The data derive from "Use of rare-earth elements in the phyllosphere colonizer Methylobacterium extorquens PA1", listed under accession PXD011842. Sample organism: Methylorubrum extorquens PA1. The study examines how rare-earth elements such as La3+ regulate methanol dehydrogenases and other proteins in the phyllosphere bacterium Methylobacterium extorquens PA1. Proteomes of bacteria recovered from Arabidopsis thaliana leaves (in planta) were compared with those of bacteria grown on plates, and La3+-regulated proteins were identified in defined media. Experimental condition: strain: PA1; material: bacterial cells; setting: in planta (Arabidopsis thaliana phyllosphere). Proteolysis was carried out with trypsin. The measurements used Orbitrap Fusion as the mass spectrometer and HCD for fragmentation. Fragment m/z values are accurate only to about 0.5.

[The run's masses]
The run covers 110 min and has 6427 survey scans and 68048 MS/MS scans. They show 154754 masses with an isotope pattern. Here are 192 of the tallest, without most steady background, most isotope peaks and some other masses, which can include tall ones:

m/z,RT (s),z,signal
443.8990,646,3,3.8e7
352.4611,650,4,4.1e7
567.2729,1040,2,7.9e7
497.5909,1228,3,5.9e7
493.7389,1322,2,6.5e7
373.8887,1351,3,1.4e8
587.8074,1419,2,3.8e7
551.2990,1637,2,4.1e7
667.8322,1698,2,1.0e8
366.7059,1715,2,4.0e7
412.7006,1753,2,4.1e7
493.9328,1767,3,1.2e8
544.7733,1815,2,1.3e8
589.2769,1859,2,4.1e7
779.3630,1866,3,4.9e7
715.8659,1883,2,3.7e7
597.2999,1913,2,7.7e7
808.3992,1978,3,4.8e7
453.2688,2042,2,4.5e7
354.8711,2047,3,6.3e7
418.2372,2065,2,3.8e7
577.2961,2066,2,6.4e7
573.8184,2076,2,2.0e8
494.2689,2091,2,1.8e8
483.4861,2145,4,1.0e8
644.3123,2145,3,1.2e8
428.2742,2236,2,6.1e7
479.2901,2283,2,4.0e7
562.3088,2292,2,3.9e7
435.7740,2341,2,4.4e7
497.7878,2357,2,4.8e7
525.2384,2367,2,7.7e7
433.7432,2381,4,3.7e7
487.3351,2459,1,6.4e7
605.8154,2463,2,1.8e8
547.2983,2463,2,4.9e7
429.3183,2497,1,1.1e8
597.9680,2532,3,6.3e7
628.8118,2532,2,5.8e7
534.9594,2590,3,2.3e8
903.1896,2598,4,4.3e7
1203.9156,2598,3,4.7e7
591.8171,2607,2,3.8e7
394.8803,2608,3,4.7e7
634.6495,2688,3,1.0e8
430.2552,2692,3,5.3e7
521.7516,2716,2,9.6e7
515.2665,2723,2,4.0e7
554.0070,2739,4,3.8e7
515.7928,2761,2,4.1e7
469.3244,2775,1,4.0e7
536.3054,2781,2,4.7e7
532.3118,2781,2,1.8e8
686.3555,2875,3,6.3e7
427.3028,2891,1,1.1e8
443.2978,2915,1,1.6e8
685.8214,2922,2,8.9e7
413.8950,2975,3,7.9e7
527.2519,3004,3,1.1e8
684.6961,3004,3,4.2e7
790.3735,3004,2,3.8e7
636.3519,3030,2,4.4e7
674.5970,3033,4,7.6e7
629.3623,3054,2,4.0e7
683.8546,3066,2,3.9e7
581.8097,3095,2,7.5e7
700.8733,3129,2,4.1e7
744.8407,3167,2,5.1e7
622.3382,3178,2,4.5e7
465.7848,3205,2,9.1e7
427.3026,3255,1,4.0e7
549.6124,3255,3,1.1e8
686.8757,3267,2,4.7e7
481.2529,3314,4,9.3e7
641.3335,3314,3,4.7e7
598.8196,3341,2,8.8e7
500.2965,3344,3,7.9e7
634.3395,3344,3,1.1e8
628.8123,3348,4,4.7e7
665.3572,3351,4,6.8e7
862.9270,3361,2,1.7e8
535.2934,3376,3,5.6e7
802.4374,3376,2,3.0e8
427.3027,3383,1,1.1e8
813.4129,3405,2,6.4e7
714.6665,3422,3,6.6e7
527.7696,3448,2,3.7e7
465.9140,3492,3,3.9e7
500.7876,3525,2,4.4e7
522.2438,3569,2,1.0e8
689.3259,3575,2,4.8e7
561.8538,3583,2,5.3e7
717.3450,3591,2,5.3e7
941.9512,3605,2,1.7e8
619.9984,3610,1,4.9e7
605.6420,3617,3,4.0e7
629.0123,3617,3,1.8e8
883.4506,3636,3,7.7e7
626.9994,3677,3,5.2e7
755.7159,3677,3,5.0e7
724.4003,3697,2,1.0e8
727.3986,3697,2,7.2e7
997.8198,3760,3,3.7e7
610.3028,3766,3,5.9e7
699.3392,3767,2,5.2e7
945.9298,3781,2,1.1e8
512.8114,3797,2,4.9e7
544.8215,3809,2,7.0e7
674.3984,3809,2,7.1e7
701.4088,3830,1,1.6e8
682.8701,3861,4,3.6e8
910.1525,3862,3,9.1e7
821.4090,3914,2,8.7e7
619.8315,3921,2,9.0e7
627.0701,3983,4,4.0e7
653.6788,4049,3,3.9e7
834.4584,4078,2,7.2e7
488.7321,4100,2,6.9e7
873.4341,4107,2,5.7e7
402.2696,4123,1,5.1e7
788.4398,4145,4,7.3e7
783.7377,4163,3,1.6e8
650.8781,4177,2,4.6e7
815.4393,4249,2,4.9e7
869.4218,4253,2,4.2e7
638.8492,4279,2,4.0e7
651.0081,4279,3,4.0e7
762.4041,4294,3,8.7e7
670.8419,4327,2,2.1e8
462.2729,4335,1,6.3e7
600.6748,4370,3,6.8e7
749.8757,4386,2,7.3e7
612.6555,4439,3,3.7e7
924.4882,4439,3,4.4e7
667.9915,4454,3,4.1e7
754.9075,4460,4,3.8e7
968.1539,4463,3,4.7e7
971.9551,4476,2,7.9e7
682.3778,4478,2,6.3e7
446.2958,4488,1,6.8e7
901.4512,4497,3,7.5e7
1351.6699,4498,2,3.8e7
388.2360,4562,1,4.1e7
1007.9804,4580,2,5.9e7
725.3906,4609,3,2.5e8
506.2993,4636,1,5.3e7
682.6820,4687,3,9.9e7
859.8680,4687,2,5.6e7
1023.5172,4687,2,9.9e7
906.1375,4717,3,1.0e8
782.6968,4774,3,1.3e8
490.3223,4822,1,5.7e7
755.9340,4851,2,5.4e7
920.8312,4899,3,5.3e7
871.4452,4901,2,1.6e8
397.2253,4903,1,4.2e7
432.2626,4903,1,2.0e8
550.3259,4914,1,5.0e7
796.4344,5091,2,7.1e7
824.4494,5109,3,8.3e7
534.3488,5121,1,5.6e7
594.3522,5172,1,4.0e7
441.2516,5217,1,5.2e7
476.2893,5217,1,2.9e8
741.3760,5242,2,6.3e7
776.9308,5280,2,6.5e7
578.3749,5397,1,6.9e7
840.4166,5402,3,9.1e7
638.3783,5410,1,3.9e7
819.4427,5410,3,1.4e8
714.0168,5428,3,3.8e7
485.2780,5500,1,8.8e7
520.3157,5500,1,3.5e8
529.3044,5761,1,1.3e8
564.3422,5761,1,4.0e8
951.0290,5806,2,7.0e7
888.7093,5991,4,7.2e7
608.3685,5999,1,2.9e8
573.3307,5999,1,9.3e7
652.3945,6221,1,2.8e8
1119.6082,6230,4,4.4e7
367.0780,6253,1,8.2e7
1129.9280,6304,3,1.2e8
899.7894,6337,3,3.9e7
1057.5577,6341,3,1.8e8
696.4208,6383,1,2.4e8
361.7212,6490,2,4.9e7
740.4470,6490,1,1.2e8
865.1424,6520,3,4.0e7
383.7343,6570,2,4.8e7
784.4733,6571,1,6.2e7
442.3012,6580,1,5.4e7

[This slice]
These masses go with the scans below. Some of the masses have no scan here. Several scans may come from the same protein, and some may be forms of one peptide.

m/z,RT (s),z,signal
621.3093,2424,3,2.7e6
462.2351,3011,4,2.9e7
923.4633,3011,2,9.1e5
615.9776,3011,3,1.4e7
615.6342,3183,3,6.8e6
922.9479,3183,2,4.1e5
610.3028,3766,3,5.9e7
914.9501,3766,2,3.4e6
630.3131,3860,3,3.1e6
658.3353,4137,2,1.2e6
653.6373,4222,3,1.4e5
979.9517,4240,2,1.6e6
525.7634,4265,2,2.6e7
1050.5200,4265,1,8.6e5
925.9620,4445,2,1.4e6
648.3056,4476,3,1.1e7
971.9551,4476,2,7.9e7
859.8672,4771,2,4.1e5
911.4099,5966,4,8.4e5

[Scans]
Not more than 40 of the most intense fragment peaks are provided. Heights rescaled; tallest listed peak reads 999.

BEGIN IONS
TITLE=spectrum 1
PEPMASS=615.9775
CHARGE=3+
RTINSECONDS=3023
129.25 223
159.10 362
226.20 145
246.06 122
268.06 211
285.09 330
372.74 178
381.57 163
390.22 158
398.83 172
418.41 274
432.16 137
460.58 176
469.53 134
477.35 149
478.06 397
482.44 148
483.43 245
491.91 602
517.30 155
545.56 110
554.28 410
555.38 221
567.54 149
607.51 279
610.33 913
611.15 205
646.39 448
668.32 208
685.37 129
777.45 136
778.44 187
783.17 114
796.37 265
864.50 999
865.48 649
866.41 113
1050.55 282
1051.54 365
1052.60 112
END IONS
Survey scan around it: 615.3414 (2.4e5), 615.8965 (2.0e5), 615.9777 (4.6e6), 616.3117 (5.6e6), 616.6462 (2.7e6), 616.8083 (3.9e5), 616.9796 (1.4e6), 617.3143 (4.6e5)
Shortlist:
  QRPGDNKWSMTIWAR | 99%
Peak assignments: 159.10 (Imm-W), 246.06 (y2), 268.06 (b2-NH3), 285.09 (b2), 398.83 (b7²⁺), 432.16 (y3), 491.91 (b8²⁺), 554.28 (b5), 610.33 (precursor-H2O³⁺), 646.39 (y5), 668.32 (b6), 777.45 (y6), 778.44 (b7-H2O), 796.37 (b7), 864.50 (y7), 865.48 (y7 isotope), 1050.55 (y8), 1051.54 (b9-H2O), 1052.60 (b9-H2O isotope)

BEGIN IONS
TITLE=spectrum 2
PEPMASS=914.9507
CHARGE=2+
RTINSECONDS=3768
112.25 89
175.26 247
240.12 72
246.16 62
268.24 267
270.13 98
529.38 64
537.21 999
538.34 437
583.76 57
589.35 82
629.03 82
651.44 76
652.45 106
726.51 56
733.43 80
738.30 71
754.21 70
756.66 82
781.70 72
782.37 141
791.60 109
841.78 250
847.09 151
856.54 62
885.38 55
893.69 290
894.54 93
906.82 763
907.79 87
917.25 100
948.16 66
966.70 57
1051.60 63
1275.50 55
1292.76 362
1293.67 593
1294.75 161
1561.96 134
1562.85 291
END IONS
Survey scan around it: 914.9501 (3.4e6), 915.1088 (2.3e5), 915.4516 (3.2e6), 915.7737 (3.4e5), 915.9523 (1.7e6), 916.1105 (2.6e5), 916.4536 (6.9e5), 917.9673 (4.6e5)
Compared with scan 1, the neutral mass is about 17.02 Da lighter. Shared peaks include that scan's y2. Shifted by that mass: that scan's b2 to 268.24, b5 to 537.21, b6 to 651.44.
Shortlist:
  [-17.0265]-QRPGDNKWSMTIWAR | 90%
Peak assignments: 112.25 (b1), 175.26 (y1), 240.12 (a2), 246.16 (y2), 268.24 (b2), 537.21 (b5), 538.34 (b5 isotope), 651.44 (b6), 781.70 (y13²⁺), 1292.76 (y10), 1561.96 (y13)

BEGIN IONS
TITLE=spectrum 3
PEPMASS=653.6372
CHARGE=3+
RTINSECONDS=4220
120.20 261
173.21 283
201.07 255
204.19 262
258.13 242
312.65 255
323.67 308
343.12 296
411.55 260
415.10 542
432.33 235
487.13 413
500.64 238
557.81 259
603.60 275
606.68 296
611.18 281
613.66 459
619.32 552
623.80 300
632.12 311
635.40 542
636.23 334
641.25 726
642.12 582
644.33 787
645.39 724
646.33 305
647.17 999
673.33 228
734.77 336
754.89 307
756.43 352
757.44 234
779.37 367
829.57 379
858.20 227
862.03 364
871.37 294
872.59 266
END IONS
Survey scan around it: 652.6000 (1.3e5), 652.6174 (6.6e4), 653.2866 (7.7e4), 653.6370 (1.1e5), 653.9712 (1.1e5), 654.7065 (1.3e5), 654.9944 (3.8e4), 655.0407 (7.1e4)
Shortlist:
  LDLM[+15.9949]YYGSGNPSTWNPK | 80%
Peak assignments: 201.07 (a2), 500.64 (y9²⁺), 829.57 (y7), 858.20 (b15²⁺)

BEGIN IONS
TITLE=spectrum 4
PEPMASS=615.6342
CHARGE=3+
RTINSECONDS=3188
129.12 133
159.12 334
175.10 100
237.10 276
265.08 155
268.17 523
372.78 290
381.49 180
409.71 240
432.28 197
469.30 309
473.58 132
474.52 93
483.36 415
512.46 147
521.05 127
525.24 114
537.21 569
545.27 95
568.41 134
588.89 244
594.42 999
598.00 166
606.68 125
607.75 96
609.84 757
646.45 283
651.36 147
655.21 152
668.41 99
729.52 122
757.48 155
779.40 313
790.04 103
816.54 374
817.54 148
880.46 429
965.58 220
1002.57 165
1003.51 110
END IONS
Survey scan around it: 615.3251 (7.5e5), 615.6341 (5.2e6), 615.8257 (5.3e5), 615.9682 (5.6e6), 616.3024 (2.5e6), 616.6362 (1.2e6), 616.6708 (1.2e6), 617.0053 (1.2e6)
Against scan 2, the neutral mass is about 15.99 Da heavier. Shared peaks include scan 2's b2, b5, b6 and y1.
Shortlist:
  [-17.0265]-QRPGDNKWSM[+15.9949]TIWAR | 99%
Peak assignments: 159.12 (Imm-W), 175.10 (y1), 268.17 (b2), 432.28 (y3), 483.36 (b8²⁺), 537.21 (b5), 545.27 (y4), 588.89 (y9-H2O²⁺), 598.00 (y9²⁺), 609.84 (precursor-H2O³⁺), 646.45 (y5), 651.36 (b6), 655.21 (y10²⁺), 779.40 (b7), 880.46 (y7), 965.58 (b8)

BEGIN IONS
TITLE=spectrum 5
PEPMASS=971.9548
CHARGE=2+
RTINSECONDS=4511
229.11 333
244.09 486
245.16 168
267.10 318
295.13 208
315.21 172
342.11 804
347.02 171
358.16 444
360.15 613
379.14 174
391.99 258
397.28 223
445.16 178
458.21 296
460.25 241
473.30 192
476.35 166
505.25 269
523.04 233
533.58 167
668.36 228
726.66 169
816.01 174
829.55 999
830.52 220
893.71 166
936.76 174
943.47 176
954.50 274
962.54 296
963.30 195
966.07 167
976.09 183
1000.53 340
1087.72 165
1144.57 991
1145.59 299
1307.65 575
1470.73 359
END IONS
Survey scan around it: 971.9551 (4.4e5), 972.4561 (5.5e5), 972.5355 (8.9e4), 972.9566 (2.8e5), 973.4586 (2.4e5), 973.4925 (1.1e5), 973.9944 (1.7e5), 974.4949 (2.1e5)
Shortlist:
  LDLMYYGSGNPSTWNPK | 99%
Peak assignments: 229.11 (b2), 244.09 (y2), 342.11 (b3), 358.16 (y3), 473.30 (b4), 829.55 (y7), 830.52 (y7 isotope), 943.47 (y8 or b8), 1000.53 (y9), 1087.72 (y10), 1144.57 (y11), 1145.59 (y11 isotope), 1307.65 (y12), 1470.73 (y13)

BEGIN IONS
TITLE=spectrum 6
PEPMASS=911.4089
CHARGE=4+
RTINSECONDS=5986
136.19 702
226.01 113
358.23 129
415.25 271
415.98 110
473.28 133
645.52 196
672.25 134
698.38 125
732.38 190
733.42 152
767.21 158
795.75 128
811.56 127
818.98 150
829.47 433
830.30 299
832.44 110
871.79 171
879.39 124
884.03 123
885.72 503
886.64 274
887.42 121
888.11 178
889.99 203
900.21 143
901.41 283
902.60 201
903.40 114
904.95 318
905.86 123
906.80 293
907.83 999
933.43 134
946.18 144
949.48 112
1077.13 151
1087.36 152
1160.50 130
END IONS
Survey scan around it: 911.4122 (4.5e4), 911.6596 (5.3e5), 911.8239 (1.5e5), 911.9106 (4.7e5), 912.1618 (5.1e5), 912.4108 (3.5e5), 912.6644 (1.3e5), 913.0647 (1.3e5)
Shortlist:
  TGGGC[+57.0215]TWGWFSYDPKLDLMYYGSGNPSTWNPK | 60%
Peak assignments: 136.19 (Imm-Y), 358.23 (y3), 415.25 (b5-H2O or y7²⁺), 645.52 (y5), 732.38 (y6), 829.47 (y7), 830.30 (y7 isotope), 907.83 (b16²⁺), 1087.36 (y10 or b19²⁺)

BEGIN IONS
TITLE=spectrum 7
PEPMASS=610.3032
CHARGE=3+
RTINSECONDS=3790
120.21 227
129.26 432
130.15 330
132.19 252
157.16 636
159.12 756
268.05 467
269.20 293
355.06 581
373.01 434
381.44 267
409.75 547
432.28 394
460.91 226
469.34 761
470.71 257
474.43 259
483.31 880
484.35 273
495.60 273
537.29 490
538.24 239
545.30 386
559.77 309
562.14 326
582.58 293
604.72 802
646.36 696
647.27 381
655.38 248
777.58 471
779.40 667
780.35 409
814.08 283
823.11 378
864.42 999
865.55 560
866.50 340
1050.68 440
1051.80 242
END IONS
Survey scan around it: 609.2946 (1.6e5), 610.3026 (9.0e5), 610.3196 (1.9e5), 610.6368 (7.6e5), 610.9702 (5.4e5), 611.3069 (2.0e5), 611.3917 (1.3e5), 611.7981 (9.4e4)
Relative to scan 4, this peptide measures about 15.99 Da lighter. Recurring here: that scan's b2, b5, b7, b8²⁺, y3, y4 and y5. Moved by the same mass: scan 4's y7 to 864.42.
Shortlist:
  [-17.0265]-QRPGDNKWSMTIWAR | 99%
Peak assignments: 157.16 (y1-H2O), 159.12 (Imm-W), 268.05 (b2), 381.44 (b7-H2O²⁺), 432.28 (y3), 460.91 (b12-H2O³⁺ or b12-NH3³⁺), 474.43 (b8-H2O²⁺), 483.31 (b8²⁺), 537.29 (b5), 545.30 (y4), 646.36 (y5), 647.27 (y5 isotope), 777.58 (y6), 779.40 (b7), 780.35 (b7 isotope), 864.42 (y7), 865.55 (y7 isotope), 1050.68 (y8), 1051.80 (y8 isotope)

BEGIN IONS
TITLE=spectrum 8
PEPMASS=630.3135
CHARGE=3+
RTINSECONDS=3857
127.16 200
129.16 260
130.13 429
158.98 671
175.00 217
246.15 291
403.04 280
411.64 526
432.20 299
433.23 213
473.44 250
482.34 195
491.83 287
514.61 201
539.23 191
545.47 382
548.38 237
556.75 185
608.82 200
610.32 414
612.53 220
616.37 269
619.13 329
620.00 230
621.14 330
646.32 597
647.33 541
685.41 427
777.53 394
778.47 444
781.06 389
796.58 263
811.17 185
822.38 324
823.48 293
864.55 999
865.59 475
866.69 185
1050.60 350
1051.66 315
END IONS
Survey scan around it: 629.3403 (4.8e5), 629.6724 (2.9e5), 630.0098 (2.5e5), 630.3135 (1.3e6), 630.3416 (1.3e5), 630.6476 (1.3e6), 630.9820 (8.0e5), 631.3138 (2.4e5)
Shortlist:
  [+43.0058]-QRPGDNKWSMTIWAR | 45%
Peak assignments: 158.98 (Imm-W), 175.00 (y1), 246.15 (y2), 432.20 (y3), 482.34 (b4), 545.47 (y4), 556.75 (b9²⁺), 646.32 (y5), 777.53 (y6), 822.38 (b13²⁺), 864.55 (y7), 865.59 (y7 isotope), 1050.60 (y8)

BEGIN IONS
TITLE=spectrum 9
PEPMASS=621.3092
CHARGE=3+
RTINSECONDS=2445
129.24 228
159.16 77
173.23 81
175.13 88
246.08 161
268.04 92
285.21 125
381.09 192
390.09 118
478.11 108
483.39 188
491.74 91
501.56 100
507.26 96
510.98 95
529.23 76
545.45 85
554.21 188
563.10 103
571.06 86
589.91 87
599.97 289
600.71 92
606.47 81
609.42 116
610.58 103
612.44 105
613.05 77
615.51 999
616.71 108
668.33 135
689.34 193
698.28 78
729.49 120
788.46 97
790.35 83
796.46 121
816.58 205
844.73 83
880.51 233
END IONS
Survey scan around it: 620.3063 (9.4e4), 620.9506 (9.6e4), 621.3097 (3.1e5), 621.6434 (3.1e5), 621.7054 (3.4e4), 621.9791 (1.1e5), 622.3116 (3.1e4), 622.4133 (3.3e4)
Against scan 1, this peptide measures about 16.00 Da heavier. Recurring here: that scan's b2, b5, b6, b7, b8²⁺ and y2. Shifted by that mass: scan 1's y7 to 880.51.
Shortlist:
  QRPGDNKWSM[+15.9949]TIWAR | 99%
Peak assignments: 159.16 (Imm-W), 175.13 (y1), 246.08 (y2), 285.21 (b2), 491.74 (b8²⁺), 545.45 (y4), 554.21 (b5), 599.97 (b10-H2O²⁺), 615.51 (precursor-H2O³⁺), 668.33 (b6), 796.46 (b7), 844.73 (b14²⁺), 880.51 (y7)

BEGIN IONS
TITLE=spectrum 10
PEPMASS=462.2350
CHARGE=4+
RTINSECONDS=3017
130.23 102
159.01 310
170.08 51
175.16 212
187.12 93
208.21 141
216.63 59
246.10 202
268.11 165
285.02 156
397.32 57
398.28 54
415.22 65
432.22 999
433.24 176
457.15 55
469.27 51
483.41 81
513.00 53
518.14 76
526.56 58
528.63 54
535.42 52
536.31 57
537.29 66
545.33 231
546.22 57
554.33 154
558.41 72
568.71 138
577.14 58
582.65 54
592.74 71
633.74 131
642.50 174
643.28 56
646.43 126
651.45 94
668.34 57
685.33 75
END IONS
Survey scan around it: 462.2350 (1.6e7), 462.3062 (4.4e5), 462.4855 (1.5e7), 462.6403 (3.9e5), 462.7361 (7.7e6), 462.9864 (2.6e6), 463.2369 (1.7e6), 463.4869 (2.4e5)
The same neutral mass as scan 1, in a different charge state and at about the same time. Recurring here: that scan's b2, b5, b6, y2, y3 and y5.
Shortlist:
  QRPGDNKWSMTIWAR | 99%
Peak assignments: 159.01 (Imm-W), 175.16 (y1), 216.63 (y3²⁺), 246.10 (y2), 268.11 (b2-NH3), 285.02 (b2), 415.22 (y3-NH3), 432.22 (y3), 433.24 (y3 isotope), 535.42 (b9²⁺), 536.31 (b5-H2O), 537.29 (b5-NH3), 545.33 (y4), 546.22 (y4 isotope), 554.33 (b5), 642.50 (b11-H2O²⁺), 646.43 (y5), 651.45 (b11²⁺), 668.34 (b6)

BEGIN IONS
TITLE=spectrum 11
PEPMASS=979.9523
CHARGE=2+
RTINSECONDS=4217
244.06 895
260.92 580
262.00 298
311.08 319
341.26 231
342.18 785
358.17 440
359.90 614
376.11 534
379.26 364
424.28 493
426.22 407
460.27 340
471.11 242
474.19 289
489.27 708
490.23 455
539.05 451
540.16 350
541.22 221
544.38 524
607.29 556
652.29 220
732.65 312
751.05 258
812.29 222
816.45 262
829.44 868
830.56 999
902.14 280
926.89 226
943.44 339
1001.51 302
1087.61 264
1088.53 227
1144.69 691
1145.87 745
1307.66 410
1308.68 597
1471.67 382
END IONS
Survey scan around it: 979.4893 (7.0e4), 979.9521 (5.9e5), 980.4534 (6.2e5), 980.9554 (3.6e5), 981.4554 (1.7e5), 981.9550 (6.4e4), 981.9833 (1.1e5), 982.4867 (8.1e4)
Compared with scan 5, this peptide measures about 16.00 Da heavier. The peaks in common include scan 5's b3, y2, y3, y7, y10, y11 and y12. Shifted by that mass: that scan's b4 to 489.27.
Shortlist:
  LDLM[+15.9949]YYGSGNPSTWNPK | 99%
Peak assignments: 244.06 (y2), 341.26 (y3-NH3), 342.18 (b3), 358.17 (y3), 471.11 (b4-H2O), 489.27 (b4), 544.38 (y4 or y10²⁺), 652.29 (b5), 829.44 (y7), 943.44 (y8), 1087.61 (y10), 1088.53 (y10 isotope), 1144.69 (y11), 1307.66 (y12)

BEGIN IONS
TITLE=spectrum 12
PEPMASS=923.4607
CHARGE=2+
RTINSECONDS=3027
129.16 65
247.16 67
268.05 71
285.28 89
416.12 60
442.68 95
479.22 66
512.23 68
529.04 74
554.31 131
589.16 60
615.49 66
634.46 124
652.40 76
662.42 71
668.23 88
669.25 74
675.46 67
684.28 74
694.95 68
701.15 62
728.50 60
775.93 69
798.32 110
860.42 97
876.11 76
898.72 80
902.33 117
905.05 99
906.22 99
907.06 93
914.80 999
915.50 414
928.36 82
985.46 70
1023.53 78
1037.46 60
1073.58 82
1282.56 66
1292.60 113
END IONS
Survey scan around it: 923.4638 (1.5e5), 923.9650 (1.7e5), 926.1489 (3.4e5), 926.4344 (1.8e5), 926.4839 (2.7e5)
The same neutral mass as scan 1, at another charge and at about the same time. Recurring here: that scan's b2, b5 and b6.
Shortlist:
  QRPGDNKWSMTIWAR | 60%
Peak assignments: 268.05 (b2-NH3), 285.28 (b2), 554.31 (b5), 668.23 (b6), 914.80 (precursor-H2O²⁺), 1292.60 (y10)

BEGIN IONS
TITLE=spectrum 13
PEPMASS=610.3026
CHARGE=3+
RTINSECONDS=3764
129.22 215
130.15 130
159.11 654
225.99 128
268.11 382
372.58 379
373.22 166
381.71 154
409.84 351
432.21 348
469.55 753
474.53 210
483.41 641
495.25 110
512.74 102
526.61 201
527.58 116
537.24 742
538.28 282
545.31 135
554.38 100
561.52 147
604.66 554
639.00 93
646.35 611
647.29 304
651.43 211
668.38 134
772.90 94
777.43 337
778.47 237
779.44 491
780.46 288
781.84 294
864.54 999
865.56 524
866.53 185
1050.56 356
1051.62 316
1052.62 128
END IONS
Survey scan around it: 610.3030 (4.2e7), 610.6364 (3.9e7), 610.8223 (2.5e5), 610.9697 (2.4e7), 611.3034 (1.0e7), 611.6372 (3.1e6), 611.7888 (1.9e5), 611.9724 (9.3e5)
The same neutral mass as scan 2, in a different charge state and at about the same time. The peaks in common include that scan's b2, b5, b6 and y13²⁺.
Shortlist:
  [-17.0265]-QRPGDNKWSMTIWAR | 99%
Peak assignments: 159.11 (Imm-W), 268.11 (b2), 432.21 (y3), 474.53 (b8-H2O²⁺), 483.41 (b8²⁺), 526.61 (b9²⁺), 537.24 (b5), 538.28 (b5 isotope), 545.31 (y4), 604.66 (precursor-H2O³⁺), 646.35 (y5), 647.29 (y5 isotope), 651.43 (b6), 777.43 (y6), 779.44 (b7), 780.46 (b7 isotope), 781.84 (y13²⁺), 864.54 (y7), 865.56 (y7 isotope), 1050.56 (y8)

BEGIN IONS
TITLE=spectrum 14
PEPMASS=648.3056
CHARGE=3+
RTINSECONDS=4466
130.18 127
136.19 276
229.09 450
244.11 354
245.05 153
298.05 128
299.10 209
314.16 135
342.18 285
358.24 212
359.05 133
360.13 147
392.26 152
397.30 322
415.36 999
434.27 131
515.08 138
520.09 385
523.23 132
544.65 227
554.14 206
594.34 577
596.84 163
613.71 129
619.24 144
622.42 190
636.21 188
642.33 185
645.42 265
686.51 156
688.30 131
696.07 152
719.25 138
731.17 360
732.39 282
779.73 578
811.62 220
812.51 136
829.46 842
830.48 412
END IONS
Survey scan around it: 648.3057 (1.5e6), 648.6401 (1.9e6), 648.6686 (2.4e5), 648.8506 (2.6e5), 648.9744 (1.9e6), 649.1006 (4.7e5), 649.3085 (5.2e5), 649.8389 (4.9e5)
The same neutral mass as scan 5, at another charge. Recurring here: that scan's b2, b3, y2, y3 and y7.
Shortlist:
  LDLMYYGSGNPSTWNPK | 99%
Peak assignments: 136.19 (Imm-Y), 229.09 (b2), 244.11 (y2), 342.18 (b3), 358.24 (y3), 415.36 (y7²⁺), 544.65 (y10²⁺), 636.21 (b5), 642.33 (precursor-H2O³⁺), 645.42 (y5), 732.39 (y6), 829.46 (y7), 830.48 (y7 isotope)

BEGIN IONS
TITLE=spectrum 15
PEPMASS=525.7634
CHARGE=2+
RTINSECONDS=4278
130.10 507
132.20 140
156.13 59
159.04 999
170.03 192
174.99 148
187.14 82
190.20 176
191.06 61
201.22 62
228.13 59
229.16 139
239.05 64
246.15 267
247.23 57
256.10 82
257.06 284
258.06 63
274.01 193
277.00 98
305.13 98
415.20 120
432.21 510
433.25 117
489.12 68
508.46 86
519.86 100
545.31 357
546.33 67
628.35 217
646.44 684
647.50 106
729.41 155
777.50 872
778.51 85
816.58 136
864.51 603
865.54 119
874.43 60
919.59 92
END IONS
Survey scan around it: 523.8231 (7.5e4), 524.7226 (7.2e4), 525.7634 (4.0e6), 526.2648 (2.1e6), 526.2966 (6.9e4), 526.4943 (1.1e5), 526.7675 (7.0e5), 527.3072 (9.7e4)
Compared with scan 1, this peptide measures about 795.40 Da lighter. Recurring here: scan 1's y3, y5, y6 and y7.
Shortlist:
  WSMTIWAR | 99%
Peak assignments: 174.99 (y1), 228.13 (y2-H2O), 229.16 (y2-NH3), 246.15 (y2 or a2), 256.10 (b2-H2O), 274.01 (b2), 415.20 (y3-NH3), 432.21 (y3), 433.25 (y3 isotope), 489.12 (b4-NH3), 545.31 (y4), 546.33 (y4 isotope), 628.35 (y5-H2O), 646.44 (y5), 647.50 (y5 isotope), 777.50 (y6), 778.51 (y6 isotope), 864.51 (y7), 865.54 (y7 isotope)

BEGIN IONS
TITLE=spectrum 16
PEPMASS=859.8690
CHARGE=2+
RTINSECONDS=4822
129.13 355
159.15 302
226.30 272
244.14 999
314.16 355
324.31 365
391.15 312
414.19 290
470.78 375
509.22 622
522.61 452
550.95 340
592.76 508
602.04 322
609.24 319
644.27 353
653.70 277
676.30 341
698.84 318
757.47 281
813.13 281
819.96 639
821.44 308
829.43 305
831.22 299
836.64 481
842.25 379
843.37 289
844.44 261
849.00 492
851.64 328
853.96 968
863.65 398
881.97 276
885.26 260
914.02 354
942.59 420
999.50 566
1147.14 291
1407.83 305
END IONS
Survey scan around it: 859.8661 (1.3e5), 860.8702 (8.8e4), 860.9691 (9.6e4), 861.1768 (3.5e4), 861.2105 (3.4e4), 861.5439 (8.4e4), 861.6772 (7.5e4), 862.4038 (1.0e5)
Shortlist:
  TGGGC[+57.0215]TWGWFSYDPK | 99%
Peak assignments: 129.13 (y1-H2O), 226.30 (y2-H2O), 244.14 (y2), 609.24 (y5), 644.27 (y10²⁺), 942.59 (y7), 999.50 (y8)

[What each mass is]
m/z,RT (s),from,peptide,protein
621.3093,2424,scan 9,QRPGDNKWSM[+15.9949]TIWAR,Putative PQQ-linked dehydrogenase (A0A2N9ATZ4)
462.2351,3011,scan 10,QRPGDNKWSMTIWAR,Putative PQQ-linked dehydrogenase (A0A2N9ATZ4)
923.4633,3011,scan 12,QRPGDNKWSMTIWAR (uncertain),"Putative PQQ-linked dehydrogenase (A0A2N9ATZ4), if the peptide is right"
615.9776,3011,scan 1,QRPGDNKWSMTIWAR,Putative PQQ-linked dehydrogenase (A0A2N9ATZ4)
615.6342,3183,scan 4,[-17.0265]-QRPGDNKWSM[+15.9949]TIWAR,Putative PQQ-linked dehydrogenase (A0A2N9ATZ4)
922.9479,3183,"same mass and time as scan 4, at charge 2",[-17.0265]-QRPGDNKWSM[+15.9949]TIWAR,Putative PQQ-linked dehydrogenase (A0A2N9ATZ4)
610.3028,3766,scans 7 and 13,[-17.0265]-QRPGDNKWSMTIWAR,Putative PQQ-linked dehydrogenase (A0A2N9ATZ4)
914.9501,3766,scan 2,[-17.0265]-QRPGDNKWSMTIWAR,Putative PQQ-linked dehydrogenase (A0A2N9ATZ4)
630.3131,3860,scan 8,[+43.0058]-QRPGDNKWSMTIWAR (only a guess),"Putative PQQ-linked dehydrogenase (A0A2N9ATZ4), if the peptide is right"
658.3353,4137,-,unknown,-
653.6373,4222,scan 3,LDLM[+15.9949]YYGSGNPSTWNPK (uncertain),"Putative PQQ-linked dehydrogenase (A0A2N9ATZ4), if the peptide is right"
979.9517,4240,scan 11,LDLM[+15.9949]YYGSGNPSTWNPK,Putative PQQ-linked dehydrogenase (A0A2N9ATZ4)
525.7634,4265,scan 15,WSMTIWAR,Putative PQQ-linked dehydrogenase (A0A2N9ATZ4)
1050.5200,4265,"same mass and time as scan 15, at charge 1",WSMTIWAR,Putative PQQ-linked dehydrogenase (A0A2N9ATZ4)
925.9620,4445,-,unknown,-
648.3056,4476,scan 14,LDLMYYGSGNPSTWNPK,Putative PQQ-linked dehydrogenase (A0A2N9ATZ4)
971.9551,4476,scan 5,LDLMYYGSGNPSTWNPK,Putative PQQ-linked dehydrogenase (A0A2N9ATZ4)
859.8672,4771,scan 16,TGGGC[+57.0215]TWGWFSYDPK,Putative PQQ-linked dehydrogenase (A0A2N9ATZ4)
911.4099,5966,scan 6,TGGGC[+57.0215]TWGWFSYDPKLDLMYYGSGNPSTWNPK (uncertain),"Putative PQQ-linked dehydrogenase (A0A2N9ATZ4), if the peptide is right"

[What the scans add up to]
- Scans 1, 2, 4, 5, 7, 9, 10, 11, 13, 14, 15 and 16: 4 peptides of Putative PQQ-linked dehydrogenase (TK0001_4166, A0A2N9ATZ4, Methylorubrum extorquens). These scans cover residues 257-303 of its 606 residues. Scans 3, 6, 8 and 12 may belong here too.